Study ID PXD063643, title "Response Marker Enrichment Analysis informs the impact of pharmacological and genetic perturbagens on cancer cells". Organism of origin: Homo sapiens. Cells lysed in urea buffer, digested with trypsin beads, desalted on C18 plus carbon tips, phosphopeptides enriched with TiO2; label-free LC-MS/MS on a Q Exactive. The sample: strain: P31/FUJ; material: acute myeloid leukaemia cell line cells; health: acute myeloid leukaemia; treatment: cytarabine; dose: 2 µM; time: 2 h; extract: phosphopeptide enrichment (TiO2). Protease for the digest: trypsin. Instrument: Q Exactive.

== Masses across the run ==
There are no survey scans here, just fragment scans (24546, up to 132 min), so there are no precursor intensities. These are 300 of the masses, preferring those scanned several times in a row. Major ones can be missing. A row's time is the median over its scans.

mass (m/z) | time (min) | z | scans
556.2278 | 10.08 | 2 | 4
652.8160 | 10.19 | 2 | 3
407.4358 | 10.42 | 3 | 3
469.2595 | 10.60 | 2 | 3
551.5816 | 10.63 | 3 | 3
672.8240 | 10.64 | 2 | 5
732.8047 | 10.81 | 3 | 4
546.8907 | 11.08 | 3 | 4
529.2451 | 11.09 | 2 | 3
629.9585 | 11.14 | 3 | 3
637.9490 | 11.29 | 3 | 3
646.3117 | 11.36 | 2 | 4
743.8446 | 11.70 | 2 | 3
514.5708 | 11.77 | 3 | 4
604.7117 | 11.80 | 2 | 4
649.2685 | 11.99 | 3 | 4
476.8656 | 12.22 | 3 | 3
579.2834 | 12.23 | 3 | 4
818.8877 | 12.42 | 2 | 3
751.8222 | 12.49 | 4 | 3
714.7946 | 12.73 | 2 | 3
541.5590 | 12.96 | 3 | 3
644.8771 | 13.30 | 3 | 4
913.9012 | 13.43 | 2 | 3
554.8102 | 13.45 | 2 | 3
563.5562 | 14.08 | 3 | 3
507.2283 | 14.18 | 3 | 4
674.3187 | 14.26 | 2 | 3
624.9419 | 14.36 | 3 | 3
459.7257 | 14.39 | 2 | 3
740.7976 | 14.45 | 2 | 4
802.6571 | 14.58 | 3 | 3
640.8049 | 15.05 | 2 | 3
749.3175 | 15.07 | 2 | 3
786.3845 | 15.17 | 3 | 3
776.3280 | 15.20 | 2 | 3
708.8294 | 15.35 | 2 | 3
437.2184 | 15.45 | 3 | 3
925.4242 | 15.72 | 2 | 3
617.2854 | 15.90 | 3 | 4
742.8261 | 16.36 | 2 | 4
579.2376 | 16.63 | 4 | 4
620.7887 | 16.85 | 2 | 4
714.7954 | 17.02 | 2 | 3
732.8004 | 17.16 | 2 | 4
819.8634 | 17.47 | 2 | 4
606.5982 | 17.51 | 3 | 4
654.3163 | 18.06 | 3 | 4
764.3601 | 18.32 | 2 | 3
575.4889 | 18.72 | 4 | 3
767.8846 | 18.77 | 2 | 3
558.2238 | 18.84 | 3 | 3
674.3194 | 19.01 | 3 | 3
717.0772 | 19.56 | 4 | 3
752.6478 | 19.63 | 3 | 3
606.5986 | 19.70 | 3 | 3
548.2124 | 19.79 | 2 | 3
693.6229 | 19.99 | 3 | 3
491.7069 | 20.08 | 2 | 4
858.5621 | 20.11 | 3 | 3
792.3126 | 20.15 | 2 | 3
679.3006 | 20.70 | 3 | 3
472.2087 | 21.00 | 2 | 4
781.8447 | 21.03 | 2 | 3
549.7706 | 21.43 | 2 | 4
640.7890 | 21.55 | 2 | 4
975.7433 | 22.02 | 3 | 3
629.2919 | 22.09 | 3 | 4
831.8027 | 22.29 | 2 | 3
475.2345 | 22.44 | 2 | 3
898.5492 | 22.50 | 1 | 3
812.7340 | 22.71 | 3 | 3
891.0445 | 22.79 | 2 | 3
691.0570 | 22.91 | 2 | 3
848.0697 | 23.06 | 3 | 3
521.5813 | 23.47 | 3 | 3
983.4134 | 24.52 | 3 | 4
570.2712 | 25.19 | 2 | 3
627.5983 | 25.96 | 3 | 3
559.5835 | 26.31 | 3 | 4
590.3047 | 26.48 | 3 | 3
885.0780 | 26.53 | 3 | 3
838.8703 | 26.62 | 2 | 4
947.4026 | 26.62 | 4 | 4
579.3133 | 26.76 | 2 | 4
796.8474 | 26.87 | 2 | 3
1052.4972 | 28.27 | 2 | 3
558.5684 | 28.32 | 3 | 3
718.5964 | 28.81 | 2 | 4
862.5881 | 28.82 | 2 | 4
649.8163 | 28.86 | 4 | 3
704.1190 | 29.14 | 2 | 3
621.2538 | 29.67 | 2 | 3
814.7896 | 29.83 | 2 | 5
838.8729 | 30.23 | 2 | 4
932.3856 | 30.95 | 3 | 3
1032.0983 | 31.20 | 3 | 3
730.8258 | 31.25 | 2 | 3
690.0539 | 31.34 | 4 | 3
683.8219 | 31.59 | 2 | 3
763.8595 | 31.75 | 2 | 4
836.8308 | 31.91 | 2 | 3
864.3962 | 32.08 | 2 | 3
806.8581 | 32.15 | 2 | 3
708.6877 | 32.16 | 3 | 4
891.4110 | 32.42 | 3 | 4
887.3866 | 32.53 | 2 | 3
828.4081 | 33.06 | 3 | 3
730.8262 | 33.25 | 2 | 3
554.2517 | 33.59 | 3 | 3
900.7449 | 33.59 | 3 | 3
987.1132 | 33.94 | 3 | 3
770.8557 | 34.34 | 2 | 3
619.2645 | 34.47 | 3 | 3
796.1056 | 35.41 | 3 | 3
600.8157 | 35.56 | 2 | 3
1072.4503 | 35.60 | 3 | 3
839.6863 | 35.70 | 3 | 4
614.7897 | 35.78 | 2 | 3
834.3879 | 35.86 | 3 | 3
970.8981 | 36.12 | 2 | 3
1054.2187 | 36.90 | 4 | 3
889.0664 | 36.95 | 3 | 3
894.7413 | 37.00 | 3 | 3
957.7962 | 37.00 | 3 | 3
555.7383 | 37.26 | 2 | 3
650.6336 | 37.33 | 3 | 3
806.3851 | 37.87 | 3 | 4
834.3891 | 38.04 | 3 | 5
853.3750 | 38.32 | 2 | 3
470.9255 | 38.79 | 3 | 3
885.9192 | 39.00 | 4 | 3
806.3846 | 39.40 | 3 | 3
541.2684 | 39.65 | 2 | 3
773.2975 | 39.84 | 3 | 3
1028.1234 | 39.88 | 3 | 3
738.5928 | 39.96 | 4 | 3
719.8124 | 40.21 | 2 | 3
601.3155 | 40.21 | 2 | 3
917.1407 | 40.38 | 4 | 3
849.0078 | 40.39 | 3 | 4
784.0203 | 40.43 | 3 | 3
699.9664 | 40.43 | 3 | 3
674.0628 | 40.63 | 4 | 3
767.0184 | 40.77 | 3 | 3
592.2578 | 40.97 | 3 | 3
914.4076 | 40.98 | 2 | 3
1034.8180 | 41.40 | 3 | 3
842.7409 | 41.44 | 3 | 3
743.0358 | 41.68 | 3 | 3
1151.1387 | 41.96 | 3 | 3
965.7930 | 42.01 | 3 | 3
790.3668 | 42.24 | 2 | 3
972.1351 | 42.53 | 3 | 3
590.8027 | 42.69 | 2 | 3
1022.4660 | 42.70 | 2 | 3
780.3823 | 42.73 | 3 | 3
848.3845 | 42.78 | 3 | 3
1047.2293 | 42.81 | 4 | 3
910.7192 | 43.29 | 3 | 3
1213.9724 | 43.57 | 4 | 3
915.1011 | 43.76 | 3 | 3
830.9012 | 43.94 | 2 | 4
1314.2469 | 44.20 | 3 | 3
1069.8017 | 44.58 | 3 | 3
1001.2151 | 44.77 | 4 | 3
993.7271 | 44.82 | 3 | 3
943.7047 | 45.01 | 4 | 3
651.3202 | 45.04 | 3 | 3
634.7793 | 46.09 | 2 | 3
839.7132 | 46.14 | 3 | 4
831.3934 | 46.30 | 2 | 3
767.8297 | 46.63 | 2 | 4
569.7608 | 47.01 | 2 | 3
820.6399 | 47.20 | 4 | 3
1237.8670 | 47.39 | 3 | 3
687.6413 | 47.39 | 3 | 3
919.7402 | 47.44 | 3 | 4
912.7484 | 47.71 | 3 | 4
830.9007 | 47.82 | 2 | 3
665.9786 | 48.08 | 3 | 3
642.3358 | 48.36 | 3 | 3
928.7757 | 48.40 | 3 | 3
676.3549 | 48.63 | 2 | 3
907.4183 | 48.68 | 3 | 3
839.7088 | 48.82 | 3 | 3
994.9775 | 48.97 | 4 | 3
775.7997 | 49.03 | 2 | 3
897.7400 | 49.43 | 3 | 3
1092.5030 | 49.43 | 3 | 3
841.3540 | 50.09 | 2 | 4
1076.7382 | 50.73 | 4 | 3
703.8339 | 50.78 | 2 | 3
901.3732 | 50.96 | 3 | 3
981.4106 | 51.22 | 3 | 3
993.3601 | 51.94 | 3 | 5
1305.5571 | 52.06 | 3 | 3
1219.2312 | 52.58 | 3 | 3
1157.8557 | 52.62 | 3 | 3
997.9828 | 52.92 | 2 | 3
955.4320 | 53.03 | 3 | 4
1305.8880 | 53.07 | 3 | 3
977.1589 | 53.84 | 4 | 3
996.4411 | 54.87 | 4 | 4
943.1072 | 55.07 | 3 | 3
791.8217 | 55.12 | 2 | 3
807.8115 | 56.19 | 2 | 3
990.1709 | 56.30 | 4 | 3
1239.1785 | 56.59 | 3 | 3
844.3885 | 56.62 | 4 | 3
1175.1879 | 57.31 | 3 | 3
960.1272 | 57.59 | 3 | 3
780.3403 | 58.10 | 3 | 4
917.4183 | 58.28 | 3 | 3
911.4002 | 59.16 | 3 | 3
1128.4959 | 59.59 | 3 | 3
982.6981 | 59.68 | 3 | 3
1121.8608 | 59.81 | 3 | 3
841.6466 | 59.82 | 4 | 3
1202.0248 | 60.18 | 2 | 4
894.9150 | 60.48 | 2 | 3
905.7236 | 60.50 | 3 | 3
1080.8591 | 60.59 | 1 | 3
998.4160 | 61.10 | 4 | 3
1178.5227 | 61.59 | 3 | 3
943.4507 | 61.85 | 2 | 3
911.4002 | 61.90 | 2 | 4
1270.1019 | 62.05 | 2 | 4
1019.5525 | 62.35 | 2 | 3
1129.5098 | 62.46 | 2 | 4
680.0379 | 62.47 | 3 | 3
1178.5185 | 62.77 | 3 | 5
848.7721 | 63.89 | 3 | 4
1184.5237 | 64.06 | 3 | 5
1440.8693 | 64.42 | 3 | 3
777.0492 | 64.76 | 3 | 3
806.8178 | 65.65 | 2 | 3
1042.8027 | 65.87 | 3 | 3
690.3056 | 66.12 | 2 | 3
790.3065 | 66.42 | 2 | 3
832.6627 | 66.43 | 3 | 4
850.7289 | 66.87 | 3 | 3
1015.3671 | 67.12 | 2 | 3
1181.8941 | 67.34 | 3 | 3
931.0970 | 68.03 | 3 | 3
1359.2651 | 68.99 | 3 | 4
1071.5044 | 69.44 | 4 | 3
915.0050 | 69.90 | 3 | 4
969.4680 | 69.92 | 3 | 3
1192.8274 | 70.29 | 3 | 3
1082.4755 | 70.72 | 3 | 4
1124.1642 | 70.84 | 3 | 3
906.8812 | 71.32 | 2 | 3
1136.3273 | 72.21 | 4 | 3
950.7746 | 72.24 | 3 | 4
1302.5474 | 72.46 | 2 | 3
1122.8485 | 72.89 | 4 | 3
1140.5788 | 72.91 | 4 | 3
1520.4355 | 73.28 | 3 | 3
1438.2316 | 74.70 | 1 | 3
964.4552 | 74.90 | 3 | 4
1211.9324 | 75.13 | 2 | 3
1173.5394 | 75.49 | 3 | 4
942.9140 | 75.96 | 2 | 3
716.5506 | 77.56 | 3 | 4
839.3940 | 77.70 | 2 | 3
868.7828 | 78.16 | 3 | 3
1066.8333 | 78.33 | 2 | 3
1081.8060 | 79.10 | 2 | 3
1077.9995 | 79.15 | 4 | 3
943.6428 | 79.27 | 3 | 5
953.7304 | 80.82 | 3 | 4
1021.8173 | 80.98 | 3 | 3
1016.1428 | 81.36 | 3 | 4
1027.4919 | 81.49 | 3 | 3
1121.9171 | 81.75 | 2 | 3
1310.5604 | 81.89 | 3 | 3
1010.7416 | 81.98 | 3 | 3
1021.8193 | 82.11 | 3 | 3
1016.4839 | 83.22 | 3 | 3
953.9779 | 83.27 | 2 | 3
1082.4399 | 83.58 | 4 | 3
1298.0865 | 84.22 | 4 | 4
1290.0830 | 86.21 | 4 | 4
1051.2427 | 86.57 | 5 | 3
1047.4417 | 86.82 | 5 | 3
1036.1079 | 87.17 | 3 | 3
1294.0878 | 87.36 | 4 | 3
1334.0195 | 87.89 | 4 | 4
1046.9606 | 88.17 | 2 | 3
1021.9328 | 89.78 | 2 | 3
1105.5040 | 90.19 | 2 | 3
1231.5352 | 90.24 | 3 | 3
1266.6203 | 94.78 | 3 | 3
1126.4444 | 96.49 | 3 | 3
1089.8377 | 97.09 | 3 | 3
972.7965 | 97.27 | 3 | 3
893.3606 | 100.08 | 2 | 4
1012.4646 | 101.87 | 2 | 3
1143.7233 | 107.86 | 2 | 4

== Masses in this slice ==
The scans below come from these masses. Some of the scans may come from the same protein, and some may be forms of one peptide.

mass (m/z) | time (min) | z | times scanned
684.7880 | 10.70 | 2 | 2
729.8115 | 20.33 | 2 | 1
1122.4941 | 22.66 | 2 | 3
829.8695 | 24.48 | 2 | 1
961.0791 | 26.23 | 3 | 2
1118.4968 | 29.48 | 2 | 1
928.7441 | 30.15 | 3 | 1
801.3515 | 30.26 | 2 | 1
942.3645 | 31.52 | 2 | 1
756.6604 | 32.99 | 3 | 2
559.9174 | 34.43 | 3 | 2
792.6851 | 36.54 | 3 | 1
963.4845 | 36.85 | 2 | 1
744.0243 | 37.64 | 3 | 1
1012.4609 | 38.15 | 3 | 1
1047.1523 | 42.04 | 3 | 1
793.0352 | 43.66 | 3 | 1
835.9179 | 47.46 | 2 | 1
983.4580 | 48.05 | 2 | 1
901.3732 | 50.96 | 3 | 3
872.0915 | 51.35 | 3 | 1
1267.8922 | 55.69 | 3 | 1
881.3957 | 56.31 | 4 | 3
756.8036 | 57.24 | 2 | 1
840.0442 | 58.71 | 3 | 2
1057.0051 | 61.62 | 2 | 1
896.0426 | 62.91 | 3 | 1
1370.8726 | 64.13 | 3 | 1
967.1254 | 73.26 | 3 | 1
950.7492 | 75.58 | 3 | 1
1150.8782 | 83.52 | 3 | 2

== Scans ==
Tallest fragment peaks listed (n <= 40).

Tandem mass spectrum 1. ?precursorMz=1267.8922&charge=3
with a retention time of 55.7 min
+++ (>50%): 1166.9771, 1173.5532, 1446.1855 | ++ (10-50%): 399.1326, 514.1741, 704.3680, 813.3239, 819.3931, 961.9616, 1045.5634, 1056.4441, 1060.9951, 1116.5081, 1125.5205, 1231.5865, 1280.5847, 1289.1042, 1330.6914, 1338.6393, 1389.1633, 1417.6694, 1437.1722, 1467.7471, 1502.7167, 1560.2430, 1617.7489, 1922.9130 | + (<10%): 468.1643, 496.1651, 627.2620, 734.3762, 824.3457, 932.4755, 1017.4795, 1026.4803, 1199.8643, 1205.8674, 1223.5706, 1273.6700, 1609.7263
Peak assignments: 704.3680 = y6+, 819.3931 = y7+, 932.4755 = y8+, 1045.5634 = y9+, 1273.6700 = y11+, 1330.6914 = y12+, 1467.7471 = y13+, 734.3762 = y13++, 1922.9130 = y17+, 961.9616 = y17++, 1026.4803 = y18++, 1280.5847 = y22++, 1205.8674 = y33+++, 813.3239 = b8+, 1017.4795 = y18-H2O++, 1060.9951 = y19-H3PO4++, 1125.5205 = y20-H3PO4++, 1231.5865 = y22-H3PO4++, 1289.1042 = y23-H3PO4++, 1338.6393 = y24-H3PO4++, 1389.1633 = y25-H3PO4++, 1417.6694 = y26-H3PO4++, 1446.1855 = y27-H3PO4++, 1502.7167 = y28-H3PO4++, 1560.2430 = y29-H3PO4++, 1617.7489 = y30-H3PO4++, 514.1741 = PGEDD internal, 627.2620 = PGEDDL internal
Peptide: ADPGEDDLGGTVDIVES(ph)EPENDHGVELLDQNSSIR
Est. probability: 0.99
Protein: Zinc finger Y-chromosomal protein (ZFY, P08048) (or a close relative)

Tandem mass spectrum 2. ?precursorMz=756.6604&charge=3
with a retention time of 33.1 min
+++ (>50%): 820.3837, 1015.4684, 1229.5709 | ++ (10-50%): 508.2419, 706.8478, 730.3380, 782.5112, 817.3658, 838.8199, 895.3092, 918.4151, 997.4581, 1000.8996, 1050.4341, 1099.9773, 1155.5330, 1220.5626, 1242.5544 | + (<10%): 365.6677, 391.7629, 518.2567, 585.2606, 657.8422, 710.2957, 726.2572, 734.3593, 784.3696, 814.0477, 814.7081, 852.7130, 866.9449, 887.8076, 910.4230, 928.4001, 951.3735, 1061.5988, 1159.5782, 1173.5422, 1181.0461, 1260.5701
Peak assignments: 518.2567 = y4+, 730.3380 = y6+, 365.6677 = y6++, 817.3658 = y7+, 918.4151 = y8+, 1015.4684 = y9+, 508.2419 = y9++, 1173.5422 = y11+, 1260.5701 = y12+, 895.3092 = b8+, 1242.5544 = y12-H2O+, 784.3696 = y15-H2O++, 585.2606 = b6-H3PO4+, 910.4230 = b9-H3PO4+, 997.4581 = b10-H3PO4+, 1155.5330 = b12-H3PO4+
Peptide: SLSNS(ph)NPDISGTPTSPDDEVR
Est. probability: 0.35
Other contenders: S(ph)LSNSNPDISGTPTSPDDEVR, 0.30; SLS(ph)NSNPDISGTPTSPDDEVR, 0.20
Protein: Dedicator of cytokinesis protein 7 (DOCK7, Q96N67)

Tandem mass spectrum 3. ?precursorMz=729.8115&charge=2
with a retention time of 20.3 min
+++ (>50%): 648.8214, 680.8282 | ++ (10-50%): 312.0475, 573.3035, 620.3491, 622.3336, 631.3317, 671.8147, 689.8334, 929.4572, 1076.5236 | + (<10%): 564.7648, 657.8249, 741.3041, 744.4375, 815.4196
Peak assignments: 573.3035 = y5+, 815.4196 = y7+, 929.4572 = y8+, 1076.5236 = y9+, 680.8282 = p-H3PO4++
Peptide: S(ph)QSFNNQAFHAK
Est. probability: 0.65
Other contenders: SQS(ph)FNNQAFHAK, 0.25
Protein: Serine/threonine-protein phosphatase 4 regulatory subunit 4 (PPP4R4, Q6NUP7)

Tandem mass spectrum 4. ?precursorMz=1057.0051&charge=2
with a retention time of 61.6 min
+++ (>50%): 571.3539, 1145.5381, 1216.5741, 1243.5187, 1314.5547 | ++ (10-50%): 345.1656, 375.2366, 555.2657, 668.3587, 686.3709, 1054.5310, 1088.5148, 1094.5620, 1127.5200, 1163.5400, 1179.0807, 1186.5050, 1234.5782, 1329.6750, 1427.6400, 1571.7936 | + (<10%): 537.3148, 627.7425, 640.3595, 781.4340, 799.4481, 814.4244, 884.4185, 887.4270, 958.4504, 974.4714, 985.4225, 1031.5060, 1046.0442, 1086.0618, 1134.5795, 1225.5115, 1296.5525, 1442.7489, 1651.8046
Peak assignments: 375.2366 = y3+, 571.3539 = y5+, 985.4225 = y8+, 1186.5050 = y11+, 1243.5187 = y12+, 1314.5547 = y13+, 1427.6400 = y14+, 686.3709 = b7+, 974.4714 = y9-H3PO4+, 1031.5060 = y10-H3PO4+, 1088.5148 = y11-H3PO4+, 1145.5381 = y12-H3PO4+, 1225.5115 = y12-H2O+, 1216.5741 = y13-H3PO4+, 1296.5525 = y13-H2O+, 1329.6750 = y14-H3PO4+, 1442.7489 = y15-H3PO4+, 1571.7936 = y16-H3PO4+, 668.3587 = b7-H2O+
Peptide: SGSIVELIAGGGSSC(cam)S(ph)PVLSR
Est. probability: 0.85
Other contenders: SGSIVELIAGGGSS(ph)C(cam)SPVLSR, 0.10
Protein: Huntingtin (HTT, P42858)

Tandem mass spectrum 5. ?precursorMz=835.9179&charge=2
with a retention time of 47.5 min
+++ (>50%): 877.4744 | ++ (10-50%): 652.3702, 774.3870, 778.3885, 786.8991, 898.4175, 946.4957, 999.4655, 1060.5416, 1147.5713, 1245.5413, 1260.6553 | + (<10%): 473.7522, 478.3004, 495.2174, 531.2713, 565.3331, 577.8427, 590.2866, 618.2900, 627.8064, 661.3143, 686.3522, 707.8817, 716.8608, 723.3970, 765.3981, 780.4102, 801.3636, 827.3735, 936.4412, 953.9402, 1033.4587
Peak assignments: 478.3004 = y4+, 565.3331 = y5+, 652.3702 = y6+, 723.3970 = y7+, 780.4102 = y8+, 877.4744 = y9+, 1245.5413 = y12+, 946.4957 = y10-H3PO4+, 473.7522 = y10-H3PO4++, 1060.5416 = y11-H3PO4+, 1147.5713 = y12-H3PO4+, 1260.6553 = y13-H3PO4+
Peptide: ALQLSNS(ph)PGASSAFLK
Est. probability: 0.99
Protein: A-kinase anchor protein 13 (AKAP13, Q12802)

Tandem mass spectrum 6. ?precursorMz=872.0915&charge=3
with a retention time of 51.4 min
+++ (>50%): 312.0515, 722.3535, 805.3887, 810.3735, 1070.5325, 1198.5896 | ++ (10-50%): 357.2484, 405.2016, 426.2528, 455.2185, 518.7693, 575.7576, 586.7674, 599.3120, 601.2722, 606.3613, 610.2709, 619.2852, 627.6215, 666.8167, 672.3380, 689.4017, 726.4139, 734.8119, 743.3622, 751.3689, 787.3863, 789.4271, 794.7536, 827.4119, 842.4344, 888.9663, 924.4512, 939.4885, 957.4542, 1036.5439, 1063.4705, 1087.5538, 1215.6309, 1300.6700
Peak assignments: none
Peptide: no peptide assigned

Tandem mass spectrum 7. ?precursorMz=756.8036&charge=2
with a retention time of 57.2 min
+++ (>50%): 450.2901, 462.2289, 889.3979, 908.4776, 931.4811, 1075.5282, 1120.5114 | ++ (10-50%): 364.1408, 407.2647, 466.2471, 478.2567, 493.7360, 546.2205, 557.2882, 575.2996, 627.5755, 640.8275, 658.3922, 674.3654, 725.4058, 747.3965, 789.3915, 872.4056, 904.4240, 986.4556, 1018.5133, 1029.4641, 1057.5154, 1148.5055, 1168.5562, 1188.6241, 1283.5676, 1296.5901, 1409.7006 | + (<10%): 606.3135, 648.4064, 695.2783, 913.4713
Peak assignments: 575.2996 = y5+, 674.3654 = y6+, 789.3915 = y7+, 904.4240 = y8+, 557.2882 = y5-H2O+, 1120.5114 = y10-H3PO4+, 1283.5676 = y11-H3PO4+
Peptide: MYS(ph)FDDVLEEGK
Est. probability: 0.99
Protein: LIM domain only protein 7 (LMO7, Q8WWI1)

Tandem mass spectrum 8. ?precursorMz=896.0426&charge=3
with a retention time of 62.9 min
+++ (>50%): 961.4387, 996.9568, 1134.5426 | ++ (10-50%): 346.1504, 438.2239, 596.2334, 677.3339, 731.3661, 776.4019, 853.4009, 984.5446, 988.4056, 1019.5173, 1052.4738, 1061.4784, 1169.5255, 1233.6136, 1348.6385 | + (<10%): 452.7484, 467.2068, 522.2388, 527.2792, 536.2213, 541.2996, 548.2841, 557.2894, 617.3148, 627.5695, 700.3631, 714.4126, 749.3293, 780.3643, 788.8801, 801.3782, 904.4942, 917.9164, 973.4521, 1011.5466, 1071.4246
Peak assignments: 548.2841 = y4+, 677.3339 = y5+, 776.4019 = y6+, 904.4942 = y7+, 452.7484 = y7++, 1019.5173 = y8+, 1134.5426 = y9+, 1233.6136 = y10+, 617.3148 = y10++, 1348.6385 = y11+, 731.3661 = y12++, 788.8801 = y13++, 853.4009 = y14++, 917.9164 = y15++, 961.4387 = y16++, 996.9568 = y17++, 1061.4784 = y18++, 780.3643 = y13-NH3++, 1052.4738 = y18-H2O++, 1169.5255 = y20-H3PO4++, 596.2334 = b5-H3PO4+
Peptide: SYS(ph)FEASEEDLDVDDKVEELMR
Est. probability: 0.95
Other contenders: S(ph)YSFEASEEDLDVDDKVEELMR, 0.05
Protein: Homeobox-containing protein 1 (HMBOX1, Q6NT76)

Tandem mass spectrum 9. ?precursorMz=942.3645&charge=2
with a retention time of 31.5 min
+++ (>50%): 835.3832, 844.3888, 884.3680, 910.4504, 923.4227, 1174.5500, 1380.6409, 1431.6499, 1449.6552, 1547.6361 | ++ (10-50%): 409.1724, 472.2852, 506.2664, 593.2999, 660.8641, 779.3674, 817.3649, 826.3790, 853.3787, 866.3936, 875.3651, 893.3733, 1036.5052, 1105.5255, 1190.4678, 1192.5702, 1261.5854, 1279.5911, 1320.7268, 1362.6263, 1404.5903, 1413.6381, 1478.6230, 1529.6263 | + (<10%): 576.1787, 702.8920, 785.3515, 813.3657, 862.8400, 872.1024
Peak assignments: 506.2664 = y4+, 593.2999 = y5+, 779.3674 = y7+, 866.3936 = y8+, 923.4227 = y9+, 1036.5052 = y10+, 1478.6230 = y14+, 1105.5255 = y11-H3PO4+, 1192.5702 = y12-H3PO4+, 1279.5911 = y13-H3PO4+, 1380.6409 = y14-H3PO4+, 1547.6361 = y15-H3PO4+, 576.1787 = b5-H2O+, 893.3733 = p-H3PO4++
Peptide: THS(ph)TSSS(ph)LGSGESPFSR
Est. probability: 0.65
Other contenders: T(ph)HSTSSS(ph)LGSGESPFSR, 0.15; THS(ph)TSS(ph)SLGSGESPFSR, 0.05
Protein: Protein NDRG3 (NDRG3, Q9UGV2)

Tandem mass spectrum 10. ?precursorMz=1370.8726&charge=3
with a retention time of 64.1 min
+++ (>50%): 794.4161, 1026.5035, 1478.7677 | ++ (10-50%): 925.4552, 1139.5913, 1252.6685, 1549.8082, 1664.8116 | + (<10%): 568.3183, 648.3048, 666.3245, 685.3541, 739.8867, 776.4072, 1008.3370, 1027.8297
Peak assignments: 568.3183 = y5+, 794.4161 = y7+, 925.4552 = y8+, 1026.5035 = y9+, 1139.5913 = y10+, 1252.6685 = y11+, 1478.7677 = y13+, 739.8867 = y13++, 1549.8082 = y14+, 1664.8116 = y15+, 1008.3370 = b9+, 776.4072 = y7-H2O+, 1027.8297 = b18-H3PO4++, 648.3048 = PENLGH internal, 685.3541 = PEIITM internal
Peptide: DQC(cam)C(cam)SGKGDMS(ph)DEDDENEFFDAPEIITMPENLGHK
Est. probability: 0.70
Other contenders: DQC(cam)C(cam)S(ph)GKGDMSDEDDENEFFDAPEIITMPENLGHK, 0.20
Protein: Oxysterol-binding protein 1 (OSBP, P22059)

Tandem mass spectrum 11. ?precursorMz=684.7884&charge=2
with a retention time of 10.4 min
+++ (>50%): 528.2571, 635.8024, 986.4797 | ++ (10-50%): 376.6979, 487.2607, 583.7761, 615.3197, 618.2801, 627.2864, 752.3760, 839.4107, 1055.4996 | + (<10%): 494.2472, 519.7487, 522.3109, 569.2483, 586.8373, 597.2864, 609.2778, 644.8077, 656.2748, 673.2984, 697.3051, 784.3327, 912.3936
Peak assignments: 487.2607 = y4+, 615.3197 = y5+, 752.3760 = y6+, 839.4107 = y7+, 986.4797 = y8+, 1055.4996 = y9-H3PO4+, 528.2571 = y9-H3PO4++, 656.2748 = b6-H3PO4+, 784.3327 = b7-H3PO4+, 912.3936 = b8-H3PO4+, 635.8024 = p-H3PO4++
Peptide: SQS(ph)FSHQQPSR
Est. probability: 0.90
Other contenders: S(ph)QSFSHQQPSR, 0.05
Protein: Trafficking protein particle complex subunit 14 (TRAPPC14, Q8WVR3)

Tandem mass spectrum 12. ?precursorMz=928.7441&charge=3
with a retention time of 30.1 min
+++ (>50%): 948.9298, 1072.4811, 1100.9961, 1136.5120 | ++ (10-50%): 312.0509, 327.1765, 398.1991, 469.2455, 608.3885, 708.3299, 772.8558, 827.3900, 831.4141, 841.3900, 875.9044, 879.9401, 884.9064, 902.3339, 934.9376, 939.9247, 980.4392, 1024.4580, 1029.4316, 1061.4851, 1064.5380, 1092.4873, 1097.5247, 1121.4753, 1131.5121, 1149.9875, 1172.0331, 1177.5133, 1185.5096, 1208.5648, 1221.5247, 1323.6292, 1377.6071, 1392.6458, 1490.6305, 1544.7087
Peak assignments: 608.3885 = b6+, 1064.5380 = b10+, 1544.7087 = b15+, 772.8558 = b15++, 841.3900 = b16++, 884.9064 = b17++, 948.9298 = b18++, 1061.4851 = b20++, 875.9044 = b17-H2O++, 939.9247 = b18-H2O++, 1131.5121 = b22-H2O++
Peptide: RLLGPAPEDDGGHNDHSQPQASQDQD
Est. probability: 0.90
Protein: Zinc finger protein 592 (ZNF592, Q92610)

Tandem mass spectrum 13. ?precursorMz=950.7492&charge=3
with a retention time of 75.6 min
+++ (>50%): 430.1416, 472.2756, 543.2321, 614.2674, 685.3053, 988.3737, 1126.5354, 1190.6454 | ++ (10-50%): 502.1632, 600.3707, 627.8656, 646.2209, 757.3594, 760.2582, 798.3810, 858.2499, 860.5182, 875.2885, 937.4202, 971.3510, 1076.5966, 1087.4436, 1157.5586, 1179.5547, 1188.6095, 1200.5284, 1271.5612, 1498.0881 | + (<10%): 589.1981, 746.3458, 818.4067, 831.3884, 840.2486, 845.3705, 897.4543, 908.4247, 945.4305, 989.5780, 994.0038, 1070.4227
Peak assignments: 472.2756 = y4+, 600.3707 = y5+, 860.5182 = y7+, 989.5780 = y8+, 1076.5966 = y9+, 1190.6454 = y10+
Peptide: NIDQS(ph)EFEGFS(ph)FVNSEFLKPEVK
Est. probability: 0.90
Protein: Isoform Beta-II of Protein kinase C beta type (PRKCB, P05771-2)

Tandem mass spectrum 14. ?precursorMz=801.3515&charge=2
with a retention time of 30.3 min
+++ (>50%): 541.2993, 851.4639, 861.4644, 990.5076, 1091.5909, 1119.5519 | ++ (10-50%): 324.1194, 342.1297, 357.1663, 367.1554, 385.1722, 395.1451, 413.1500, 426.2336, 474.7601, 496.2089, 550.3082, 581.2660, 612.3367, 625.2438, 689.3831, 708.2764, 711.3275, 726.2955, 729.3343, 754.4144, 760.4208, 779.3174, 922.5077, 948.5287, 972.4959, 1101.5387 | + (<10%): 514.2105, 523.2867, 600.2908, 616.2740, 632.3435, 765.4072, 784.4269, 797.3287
Peak assignments: 689.3831 = y7+, 760.4208 = y8+, 861.4644 = y9+, 990.5076 = y10+, 1119.5519 = y11+, 972.4959 = y10-H2O+, 1101.5387 = y11-H2O+, 385.1722 = b4-H3PO4+, 514.2105 = b5-H3PO4+
Peptide: SS(ph)DLEETAGSTSIPK
Est. probability: 0.45
Other contenders: S(ph)SDLEETAGSTSIPK, 0.40
Protein: Nucleolar protein 56 (NOP56, O00567)

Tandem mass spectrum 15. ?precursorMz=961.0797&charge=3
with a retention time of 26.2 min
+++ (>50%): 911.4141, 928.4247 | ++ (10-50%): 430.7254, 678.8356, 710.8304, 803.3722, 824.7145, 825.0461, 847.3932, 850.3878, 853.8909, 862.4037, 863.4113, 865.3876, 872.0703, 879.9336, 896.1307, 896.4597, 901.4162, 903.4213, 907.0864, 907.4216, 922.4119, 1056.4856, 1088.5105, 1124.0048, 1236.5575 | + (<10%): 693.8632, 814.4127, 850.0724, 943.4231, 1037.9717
Peak assignments: 430.7254 = y7++, 710.8304 = y12++, 1037.9717 = y18++, 1088.5105 = y19++, 1124.0048 = y20++, 1236.5575 = y23++, 678.8356 = y12-CH4SO++, 903.4213 = y16-NH3++, 1056.4856 = y19-CH4SO++, 928.4247 = p-H3PO4+++
Peptide: GNAS(ph)PGAATHDSLSDYGPQDSRPTPM(ox)R
Est. probability: 0.60
Protein: Transcription factor 20 (TCF20, Q9UGU0), if the peptide is right

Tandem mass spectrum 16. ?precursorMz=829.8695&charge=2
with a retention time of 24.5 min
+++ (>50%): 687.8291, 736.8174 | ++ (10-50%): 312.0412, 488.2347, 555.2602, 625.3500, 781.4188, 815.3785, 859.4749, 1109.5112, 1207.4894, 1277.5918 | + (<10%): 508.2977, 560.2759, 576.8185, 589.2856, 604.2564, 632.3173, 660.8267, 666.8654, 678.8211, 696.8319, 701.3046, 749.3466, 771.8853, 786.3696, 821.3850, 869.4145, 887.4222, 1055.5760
Peak assignments: 488.2347 = y4+, 589.2856 = y5+, 815.3785 = y7+, 1207.4894 = y11+, 604.2564 = y11++, 736.8174 = y14++, 701.3046 = y6-NH3+, 1109.5112 = y11-H3PO4+, 555.2602 = y11-H3PO4++, 1277.5918 = y13-H3PO4+, 687.8291 = y14-H3PO4++
Peptide: VSPPAPGS(ph)APETPEDK
Est. probability: 0.90
Protein: Unconventional myosin-IXb (MYO9B, Q13459)

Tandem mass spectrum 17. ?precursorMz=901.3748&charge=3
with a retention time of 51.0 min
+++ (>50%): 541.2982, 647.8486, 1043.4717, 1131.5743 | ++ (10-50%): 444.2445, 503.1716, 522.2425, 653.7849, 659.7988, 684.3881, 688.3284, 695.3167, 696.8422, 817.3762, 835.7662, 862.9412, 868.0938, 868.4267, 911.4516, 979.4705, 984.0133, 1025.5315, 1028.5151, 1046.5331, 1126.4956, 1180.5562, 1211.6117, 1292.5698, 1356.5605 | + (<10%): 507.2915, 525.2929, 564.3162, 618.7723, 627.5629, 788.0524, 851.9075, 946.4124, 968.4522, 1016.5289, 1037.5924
Peak assignments: 444.2445 = y4+, 541.2982 = y5+, 688.3284 = y6+, 817.3762 = y7+, 946.4124 = y8+, 1043.4717 = y9+, 522.2425 = y9++, 979.4705 = y9-CH4SO+, 1356.5605 = y12-H2O+
Peptide: TLS(ph)VAAAFNEDEDSEPEEM(ox)PPEAK
Est. probability: 0.35
Other contenders: TLSVAAAFNEDEDS(ph)EPEEM(ox)PPEAK, 0.30; T(ph)LSVAAAFNEDEDSEPEEM(ox)PPEAK, 0.25
Protein: PEST proteolytic signal-containing nuclear protein (PCNP, Q8WW12)

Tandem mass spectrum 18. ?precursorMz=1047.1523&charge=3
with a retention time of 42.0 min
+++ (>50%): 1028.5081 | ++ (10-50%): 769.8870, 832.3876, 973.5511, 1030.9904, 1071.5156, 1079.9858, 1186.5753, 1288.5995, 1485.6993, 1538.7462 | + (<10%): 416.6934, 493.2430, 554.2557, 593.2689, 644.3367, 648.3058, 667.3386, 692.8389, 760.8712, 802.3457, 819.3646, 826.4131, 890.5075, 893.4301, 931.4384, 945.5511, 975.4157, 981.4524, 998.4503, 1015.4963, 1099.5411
Peak assignments: 648.3058 = y7+, 832.3876 = y9+, 416.6934 = y9++, 1028.5081 = y11+, 1099.5411 = y12+, 1186.5753 = y13+, 692.8389 = y15++, 1538.7462 = y17+, 769.8870 = y17++, 826.4131 = y18++, 760.8712 = y17-H2O++
Peptide: GQASS(ph)PTPEPGVGAGDLPGPTSAPVPSGSQSGGR
Est. probability: 0.30
Other contenders: GQASSPT(ph)PEPGVGAGDLPGPTSAPVPSGSQSGGR, 0.20; GQAS(ph)SPTPEPGVGAGDLPGPTSAPVPSGSQSGGR, 0.10
Protein: Mediator of DNA damage checkpoint protein 1 (MDC1, Q14676), if the peptide is right

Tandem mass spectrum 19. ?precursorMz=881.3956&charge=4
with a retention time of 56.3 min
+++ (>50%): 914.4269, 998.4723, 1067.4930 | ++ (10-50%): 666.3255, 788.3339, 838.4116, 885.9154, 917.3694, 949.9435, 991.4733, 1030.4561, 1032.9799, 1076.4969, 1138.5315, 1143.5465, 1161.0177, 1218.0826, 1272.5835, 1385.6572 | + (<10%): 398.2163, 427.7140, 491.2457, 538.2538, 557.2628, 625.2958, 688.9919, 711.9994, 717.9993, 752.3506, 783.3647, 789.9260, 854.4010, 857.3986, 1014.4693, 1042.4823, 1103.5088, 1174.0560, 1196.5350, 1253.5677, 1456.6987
Peak assignments: 491.2457 = y4+, 788.3339 = y6+, 917.3694 = y7+, 1030.4561 = y8+, 1143.5465 = y9+, 1272.5835 = y10+, 1385.6572 = y11+, 1456.6987 = y12+, 857.3986 = y15++, 885.9154 = y16++, 914.4269 = y17++, 949.9435 = y18++, 998.4723 = y19++, 1161.0177 = y22++, 1196.5350 = y23++, 1032.9799 = y20-H3PO4++, 1076.4969 = y21-H3PO4++, 1042.4823 = b13-H2O+
Peptide: STAPSAAASASASAAASS(ph)PAGGGAEALELLEHC(cam)GVC(cam)R
Est. probability: 0.85
Protein: Transcription intermediary factor 1-beta (TRIM28, Q13263)

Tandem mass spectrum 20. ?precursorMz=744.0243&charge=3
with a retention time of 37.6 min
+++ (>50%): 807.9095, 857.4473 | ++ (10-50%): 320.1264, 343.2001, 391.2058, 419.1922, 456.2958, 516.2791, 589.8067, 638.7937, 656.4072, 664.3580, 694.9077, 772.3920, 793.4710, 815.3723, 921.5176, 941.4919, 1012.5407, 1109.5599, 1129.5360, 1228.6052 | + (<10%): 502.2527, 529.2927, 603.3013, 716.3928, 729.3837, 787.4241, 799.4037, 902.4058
Peak assignments: 456.2958 = y4+, 656.4072 = y6+, 793.4710 = y7+, 921.5176 = y8+, 664.3580 = y11++, 772.3920 = y13++, 807.9095 = y14++, 857.4473 = y15++, 799.4037 = y14-NH3++, 941.4919 = y17-H3PO4++, 320.1264 = b3-H3PO4+, 419.1922 = b4-H3PO4+
Peptide: SYS(ph)VVASEYDKQHSILPAR
Est. probability: 0.90
Other contenders: S(ph)YSVVASEYDKQHSILPAR, 0.05
Protein: E3 ubiquitin-protein ligase MYCBP2 (MYCBP2, O75592)

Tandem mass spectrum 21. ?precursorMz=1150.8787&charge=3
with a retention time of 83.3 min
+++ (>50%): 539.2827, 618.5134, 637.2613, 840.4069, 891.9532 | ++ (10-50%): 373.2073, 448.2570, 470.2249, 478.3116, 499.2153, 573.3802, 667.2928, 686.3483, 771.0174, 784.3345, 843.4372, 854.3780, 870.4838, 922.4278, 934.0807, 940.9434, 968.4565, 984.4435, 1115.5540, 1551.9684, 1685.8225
Peak assignments: 373.2073 = y3+, 637.2613 = y5+, 784.3345 = y6+, 968.4565 = y8+, 840.4069 = b8+, 539.2827 = y5-H3PO4+, 686.3483 = y6-H3PO4+, 870.4838 = y8-H3PO4+, 470.2249 = PADVS internal, 499.2153 = PNTGE internal
Peptide: ILDPNTGEPAPVLSS(ph)PPPADVSTFLAFPS(ph)PEK
Est. probability: 0.35
Other contenders: ILDPNTGEPAPVLS(ph)SPPPADVSTFLAFPS(ph)PEK, 0.10; ILDPNTGEPAPVLSSPPPADVS(ph)TFLAFPS(ph)PEK, 0.10
Protein: Ran GTPase-activating protein 1 (RANGAP1, P46060), if the peptide is right

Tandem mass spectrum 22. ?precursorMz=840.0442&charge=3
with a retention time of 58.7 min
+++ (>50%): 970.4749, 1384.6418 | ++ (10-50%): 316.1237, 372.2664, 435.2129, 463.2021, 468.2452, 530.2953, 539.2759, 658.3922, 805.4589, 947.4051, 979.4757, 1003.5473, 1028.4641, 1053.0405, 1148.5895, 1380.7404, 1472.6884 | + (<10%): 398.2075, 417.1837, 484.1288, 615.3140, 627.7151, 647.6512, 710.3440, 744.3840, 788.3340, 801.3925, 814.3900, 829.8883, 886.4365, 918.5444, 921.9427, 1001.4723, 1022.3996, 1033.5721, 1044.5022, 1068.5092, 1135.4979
Peak assignments: 372.2664 = y3+, 658.3922 = y6+, 805.4589 = y7+, 918.5444 = y8+, 1033.5721 = y9+, 1148.5895 = y10+, 1028.4641 = y19++, 463.2021 = b4+, 744.3840 = b7+, 801.3925 = b8+, 1001.4723 = b10+, 710.3440 = y13-H3PO4++, 979.4757 = y19-H3PO4++, 468.2452 = PALGE internal
Peptide: SPMFPALGEASS(ph)DDDLFQSAKPK
Est. probability: 0.45
Other contenders: SPMFPALGEAS(ph)SDDDLFQSAKPK, 0.45
Protein: WASH complex subunit 2A (WASHC2A, Q641Q2) (or a close relative)

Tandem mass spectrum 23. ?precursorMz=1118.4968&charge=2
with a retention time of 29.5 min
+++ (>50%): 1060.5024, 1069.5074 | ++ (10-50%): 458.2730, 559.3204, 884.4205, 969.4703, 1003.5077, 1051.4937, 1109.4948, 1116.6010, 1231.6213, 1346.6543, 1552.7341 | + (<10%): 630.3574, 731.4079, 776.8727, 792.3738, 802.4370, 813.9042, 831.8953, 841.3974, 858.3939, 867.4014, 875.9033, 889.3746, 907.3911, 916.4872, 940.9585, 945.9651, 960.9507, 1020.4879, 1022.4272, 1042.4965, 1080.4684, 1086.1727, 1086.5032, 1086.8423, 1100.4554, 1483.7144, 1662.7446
Peak assignments: 458.2730 = y4+, 559.3204 = y5+, 630.3574 = y6+, 731.4079 = y7+, 802.4370 = y8+, 916.4872 = y9+, 1003.5077 = y10+, 1116.6010 = y11+, 1231.6213 = y12+, 1346.6543 = y13+, 1483.7144 = y14+, 1552.7341 = y15-H3PO4+, 776.8727 = y15-H3PO4++, 884.4205 = y17-H3PO4++, 940.9585 = y18-H3PO4++, 969.4703 = y19-H3PO4++, 907.3911 = b9-H3PO4+, 1022.4272 = b10-H3PO4+, 1069.5074 = p-H3PO4++, 1109.4948 = p-H2O++
Peptide: EAGLSQS(ph)HDDLSNATATPSVR
Est. probability: 0.95
Protein: Phospholipid transfer protein C2CD2L (C2CD2L, O14523)

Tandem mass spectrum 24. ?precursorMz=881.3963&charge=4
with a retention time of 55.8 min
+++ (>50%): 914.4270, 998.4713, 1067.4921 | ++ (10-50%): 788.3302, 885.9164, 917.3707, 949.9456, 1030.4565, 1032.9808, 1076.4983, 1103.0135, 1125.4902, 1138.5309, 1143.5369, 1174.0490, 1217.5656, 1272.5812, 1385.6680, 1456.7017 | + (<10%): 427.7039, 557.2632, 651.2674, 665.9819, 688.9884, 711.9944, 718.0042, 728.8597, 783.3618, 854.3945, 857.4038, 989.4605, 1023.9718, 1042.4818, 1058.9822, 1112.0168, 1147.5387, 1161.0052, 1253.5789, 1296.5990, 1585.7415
The same precursor as scan 19. Shared peaks include that scan's y11+, y12+, y15++, y16++, y17++, y18++, y19++ and y22++.
Peak assignments: 651.2674 = y5+, 788.3302 = y6+, 917.3707 = y7+, 1030.4565 = y8+, 1143.5369 = y9+, 1272.5812 = y10+, 1385.6680 = y11+, 1456.7017 = y12+, 728.8597 = y12++, 1585.7415 = y13+, 857.4038 = y15++, 885.9164 = y16++, 914.4270 = y17++, 949.9456 = y18++, 998.4713 = y19++, 665.9819 = y19+++, 1125.4902 = y21++, 1161.0052 = y22++, 989.4605 = y19-H2O++, 1032.9808 = y20-H3PO4++, 1076.4983 = y21-H3PO4++, 1112.0168 = y22-H3PO4++, 1147.5387 = y23-H3PO4++, 1042.4818 = b13-H2O+
Peptide: STAPSAAASASASAAASS(ph)PAGGGAEALELLEHC(cam)GVC(cam)R
Est. probability: 0.98
Protein: Transcription intermediary factor 1-beta (TRIM28, Q13263)

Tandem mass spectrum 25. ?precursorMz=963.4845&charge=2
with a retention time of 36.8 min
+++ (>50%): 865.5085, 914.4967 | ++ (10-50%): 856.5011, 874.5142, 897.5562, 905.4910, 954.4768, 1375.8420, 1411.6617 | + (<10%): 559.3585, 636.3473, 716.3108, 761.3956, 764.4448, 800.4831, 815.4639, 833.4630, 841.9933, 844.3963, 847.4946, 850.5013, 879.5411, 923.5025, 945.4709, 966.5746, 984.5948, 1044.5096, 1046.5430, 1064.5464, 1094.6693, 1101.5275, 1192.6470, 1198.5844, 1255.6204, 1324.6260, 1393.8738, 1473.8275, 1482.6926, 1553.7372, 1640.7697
Peak assignments: 559.3585 = y5+, 897.5562 = y8+, 1064.5464 = y9+, 1192.6470 = y10+, 1473.8275 = y13+, 1553.7372 = b13+, 879.5411 = y8-H2O+, 966.5746 = y9-H3PO4+, 1046.5430 = y9-H2O+, 1094.6693 = y10-H3PO4+, 1375.8420 = y13-H3PO4+, 636.3473 = b6-H3PO4+, 716.3108 = b6-H2O+, 764.4448 = b7-H3PO4+, 914.4967 = p-H3PO4++, 954.4768 = p-H2O++
Peptide: ERS(ph)PALKS(ph)PLQSVVVR
Est. probability: 0.90
Protein: Thyroid hormone receptor-associated protein 3 (THRAP3, Q9Y2W1)

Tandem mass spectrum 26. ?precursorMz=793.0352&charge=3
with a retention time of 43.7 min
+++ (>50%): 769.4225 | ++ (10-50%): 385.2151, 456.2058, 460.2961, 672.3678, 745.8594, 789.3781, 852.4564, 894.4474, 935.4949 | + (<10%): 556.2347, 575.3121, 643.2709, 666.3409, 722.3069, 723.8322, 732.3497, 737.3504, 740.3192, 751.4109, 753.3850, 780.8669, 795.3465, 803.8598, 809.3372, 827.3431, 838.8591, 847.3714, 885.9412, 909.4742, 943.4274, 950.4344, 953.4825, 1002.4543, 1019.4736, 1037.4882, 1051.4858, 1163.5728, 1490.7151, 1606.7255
Peak assignments: 575.3121 = y5+, 672.3678 = y6+, 769.4225 = y7+, 385.2151 = y7++, 950.4344 = y8+, 1051.4858 = y9+, 1606.7255 = y14+, 803.8598 = y14++, 847.3714 = y15++, 751.4109 = y7-H2O+, 852.4564 = y8-H3PO4+, 795.3465 = y14-NH3++, 838.8591 = y15-NH3++, 1037.4882 = y19-H2O++, 456.2058 = b5-H2O+, 666.3409 = b7-H2O+, 753.3850 = b8-H2O+, 556.2347 = PTENN internal
Peptide: DVATSPISPTENNTT(ph)PPDALTR
Est. probability: 0.90
Protein: Serine/threonine-protein kinase PAK 1 (PAK1, Q13153)

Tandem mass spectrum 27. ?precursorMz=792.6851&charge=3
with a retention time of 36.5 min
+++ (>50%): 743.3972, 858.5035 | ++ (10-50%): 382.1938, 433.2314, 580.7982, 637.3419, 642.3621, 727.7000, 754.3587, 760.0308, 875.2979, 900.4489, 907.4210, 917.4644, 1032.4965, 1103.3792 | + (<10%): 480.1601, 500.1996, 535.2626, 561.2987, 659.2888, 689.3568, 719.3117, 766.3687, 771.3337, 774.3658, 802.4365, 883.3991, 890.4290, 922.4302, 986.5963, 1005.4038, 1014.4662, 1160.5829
Peak assignments: 561.2987 = y5+, 689.3568 = y6+, 802.4365 = y7+, 917.4644 = y8+, 1032.4965 = y9+, 1160.5829 = y10+, 580.7982 = y10++, 637.3419 = y11++, 1103.3792 = b9+, 900.4489 = y8-NH3+, 480.1601 = b4-H3PO4+, 1005.4038 = b9-H3PO4+, 760.0308 = p-H3PO4+++
Peptide: RSS(ph)S(ph)PAELDLKDDLQQTQGK
Est. probability: 0.40
Other contenders: RS(ph)SS(ph)PAELDLKDDLQQTQGK, 0.40; RS(ph)S(ph)SPAELDLKDDLQQTQGK, 0.10
Protein: Ral GTPase-activating protein subunit alpha-2 (RALGAPA2, Q2PPJ7)

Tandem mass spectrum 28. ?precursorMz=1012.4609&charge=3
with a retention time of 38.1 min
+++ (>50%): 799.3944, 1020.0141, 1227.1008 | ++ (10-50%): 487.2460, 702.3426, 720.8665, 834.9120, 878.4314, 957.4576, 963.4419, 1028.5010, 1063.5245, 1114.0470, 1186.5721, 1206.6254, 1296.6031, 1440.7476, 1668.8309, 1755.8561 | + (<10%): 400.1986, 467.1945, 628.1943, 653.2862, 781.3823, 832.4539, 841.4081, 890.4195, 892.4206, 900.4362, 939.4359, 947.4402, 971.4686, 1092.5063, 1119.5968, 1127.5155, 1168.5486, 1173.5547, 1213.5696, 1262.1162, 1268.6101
Peak assignments: 832.4539 = y8+, 1119.5968 = y11+, 1206.6254 = y12+, 1440.7476 = y14+, 720.8665 = y14++, 1668.8309 = y16+, 834.9120 = y16++, 1755.8561 = y17+, 878.4314 = y17++, 971.4686 = y19++, 1020.0141 = y20++, 1063.5245 = y21++, 1114.0470 = y22++, 1227.1008 = y24++
Peptide: NVDSS(ph)PETSPSVSPMPHSSSIANLQTASK
Est. probability: 0.70
Other contenders: NVDS(ph)SPETSPSVSPMPHSSSIANLQTASK, 0.20
Protein: DmX-like protein 2 (DMXL2, Q8TDJ6)

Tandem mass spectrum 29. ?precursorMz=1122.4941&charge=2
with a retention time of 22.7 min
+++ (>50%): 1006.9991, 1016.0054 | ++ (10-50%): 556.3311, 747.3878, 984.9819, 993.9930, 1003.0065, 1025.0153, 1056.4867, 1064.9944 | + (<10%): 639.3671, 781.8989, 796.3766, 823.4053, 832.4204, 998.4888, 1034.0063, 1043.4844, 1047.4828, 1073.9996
Peak assignments: none
Peptide: no peptide assigned

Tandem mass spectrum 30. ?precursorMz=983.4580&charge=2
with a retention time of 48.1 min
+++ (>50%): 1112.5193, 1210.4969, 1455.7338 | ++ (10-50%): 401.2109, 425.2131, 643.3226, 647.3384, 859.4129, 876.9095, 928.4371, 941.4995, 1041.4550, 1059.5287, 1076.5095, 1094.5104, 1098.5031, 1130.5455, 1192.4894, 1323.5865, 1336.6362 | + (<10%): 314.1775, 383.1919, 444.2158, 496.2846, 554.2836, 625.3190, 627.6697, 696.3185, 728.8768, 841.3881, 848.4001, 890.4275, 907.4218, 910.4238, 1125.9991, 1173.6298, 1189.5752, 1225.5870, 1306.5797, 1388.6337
Peak assignments: 647.3384 = y7+, 859.4129 = y9+, 1210.4969 = y12+, 1323.5865 = y13+, 401.2109 = b4+, 643.3226 = b6+, 928.4371 = y10-H3PO4+, 1112.5193 = y12-H3PO4+, 1192.4894 = y12-H2O+, 1225.5870 = y13-H3PO4+, 1306.5797 = y13-NH3+, 383.1919 = b4-H2O+, 496.2846 = b5-H2O+, 625.3190 = b6-H2O+
Peptide: ASLELELPSS(ph)PDSTGGTPK
Est. probability: 0.85
Protein: Teashirt homolog 3 (TSHZ3, Q63HK5)

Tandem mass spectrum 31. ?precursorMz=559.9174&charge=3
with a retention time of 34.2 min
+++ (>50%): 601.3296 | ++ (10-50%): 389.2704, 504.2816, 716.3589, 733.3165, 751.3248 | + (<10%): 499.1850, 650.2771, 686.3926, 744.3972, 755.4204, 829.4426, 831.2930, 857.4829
Peak assignments: 504.2816 = y4+, 601.3296 = y5+, 716.3589 = y6+, 829.4426 = y7+, 650.2771 = b6-H3PO4+, 751.3248 = b7-H3PO4+, 831.2930 = b7-H2O+
Peptide: SKS(ph)DSYTLDPDTLR
Est. probability: 0.30
Other contenders: SKSDS(ph)YTLDPDTLR, 0.30; S(ph)KSDSYTLDPDTLR, 0.25
Protein: E3 ubiquitin-protein ligase MYCBP2 (MYCBP2, O75592)

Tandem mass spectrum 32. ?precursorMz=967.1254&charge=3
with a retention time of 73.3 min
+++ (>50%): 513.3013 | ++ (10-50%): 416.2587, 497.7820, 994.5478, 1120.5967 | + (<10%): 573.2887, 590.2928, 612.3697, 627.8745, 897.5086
Peak assignments: 416.2587 = y4+, 513.3013 = y5+, 612.3697 = y6+, 897.5086 = y9+, 994.5478 = y10+, 497.7820 = y10++, 1120.5967 = y12-H3PO4+
Peptide: VSLLFEDDVDSGGSLFGS(ph)PPTSVPPATK
Est. probability: 0.50
Protein: WASH complex subunit 2A (WASHC2A, Q641Q2) (or a close relative), if the peptide is right

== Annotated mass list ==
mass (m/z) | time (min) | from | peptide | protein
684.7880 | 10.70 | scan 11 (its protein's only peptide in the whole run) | SQS(ph)FSHQQPSR (site uncertain) | TRAPPC14 (rests on one peptide)
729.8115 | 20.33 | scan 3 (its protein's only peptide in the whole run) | S(ph)QSFNNQAFHAK (site uncertain) | PPP4R4 (rests on one peptide)
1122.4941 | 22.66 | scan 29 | no label | -
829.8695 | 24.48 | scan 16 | VSPPAPGS(ph)APETPEDK | MYO9B
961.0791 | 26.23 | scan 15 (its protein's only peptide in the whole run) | GNAS(ph)PGAATHDSLSDYGPQDSRPTPM(ox)R (uncertain) | TCF20, if the peptide is right (rests on one peptide)
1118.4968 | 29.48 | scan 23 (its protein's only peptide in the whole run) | EAGLSQS(ph)HDDLSNATATPSVR | C2CD2L (rests on one peptide)
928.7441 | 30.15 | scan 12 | RLLGPAPEDDGGHNDHSQPQASQDQD | ZNF592
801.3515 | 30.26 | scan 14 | SS(ph)DLEETAGSTSIPK (site uncertain) | NOP56
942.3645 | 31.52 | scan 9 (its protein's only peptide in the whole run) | THS(ph)TSSS(ph)LGSGESPFSR (site uncertain) | NDRG3 (rests on one peptide)
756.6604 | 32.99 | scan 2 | SLSNS(ph)NPDISGTPTSPDDEVR (site uncertain) | DOCK7
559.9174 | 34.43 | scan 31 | SKS(ph)DSYTLDPDTLR (site uncertain) | MYCBP2
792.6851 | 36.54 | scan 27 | RSS(ph)S(ph)PAELDLKDDLQQTQGK (site uncertain) | RALGAPA2
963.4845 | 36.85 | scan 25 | ERS(ph)PALKS(ph)PLQSVVVR | THRAP3
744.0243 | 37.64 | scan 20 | SYS(ph)VVASEYDKQHSILPAR (site uncertain) | MYCBP2
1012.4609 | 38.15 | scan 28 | NVDSS(ph)PETSPSVSPMPHSSSIANLQTASK (site uncertain) | DMXL2
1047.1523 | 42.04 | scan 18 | GQASS(ph)PTPEPGVGAGDLPGPTSAPVPSGSQSGGR (only a guess) | MDC1, if the peptide is right
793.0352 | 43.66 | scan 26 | DVATSPISPTENNTT(ph)PPDALTR | PAK1
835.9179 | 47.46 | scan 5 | ALQLSNS(ph)PGASSAFLK | AKAP13
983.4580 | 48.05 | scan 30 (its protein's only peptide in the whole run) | ASLELELPSS(ph)PDSTGGTPK | TSHZ3 (rests on one peptide)
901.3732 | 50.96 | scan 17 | TLS(ph)VAAAFNEDEDSEPEEM(ox)PPEAK (site uncertain) | PCNP
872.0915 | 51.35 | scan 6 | no label | -
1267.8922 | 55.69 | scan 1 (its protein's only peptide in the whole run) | ADPGEDDLGGTVDIVES(ph)EPENDHGVELLDQNSSIR | ZFY (or a close relative) (rests on one peptide)
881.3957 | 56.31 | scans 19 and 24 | STAPSAAASASASAAASS(ph)PAGGGAEALELLEHC(cam)GVC(cam)R | TRIM28
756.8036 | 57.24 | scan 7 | MYS(ph)FDDVLEEGK | LMO7
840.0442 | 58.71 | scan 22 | SPMFPALGEASS(ph)DDDLFQSAKPK (site uncertain) | WASHC2A (or a close relative)
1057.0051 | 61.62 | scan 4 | SGSIVELIAGGGSSC(cam)S(ph)PVLSR (site uncertain) | HTT
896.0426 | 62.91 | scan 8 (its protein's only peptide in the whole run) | SYS(ph)FEASEEDLDVDDKVEELMR (site uncertain) | HMBOX1 (rests on one peptide)
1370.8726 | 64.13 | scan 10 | DQC(cam)C(cam)SGKGDMS(ph)DEDDENEFFDAPEIITMPENLGHK (site uncertain) | OSBP
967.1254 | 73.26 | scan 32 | VSLLFEDDVDSGGSLFGS(ph)PPTSVPPATK (uncertain) | WASHC2A (or a close relative), if the peptide is right
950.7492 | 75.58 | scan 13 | NIDQS(ph)EFEGFS(ph)FVNSEFLKPEVK | PRKCB
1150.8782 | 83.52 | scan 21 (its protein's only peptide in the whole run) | ILDPNTGEPAPVLSS(ph)PPPADVSTFLAFPS(ph)PEK (only a guess) | RANGAP1, if the peptide is right (rests on one peptide)

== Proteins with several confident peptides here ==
- Scans 20 and 31: 2 peptides of E3 ubiquitin-protein ligase MYCBP2 (MYCBP2, O75592). These scans cover residues 2869-2882 and 3476-3494 of its 4678 residues.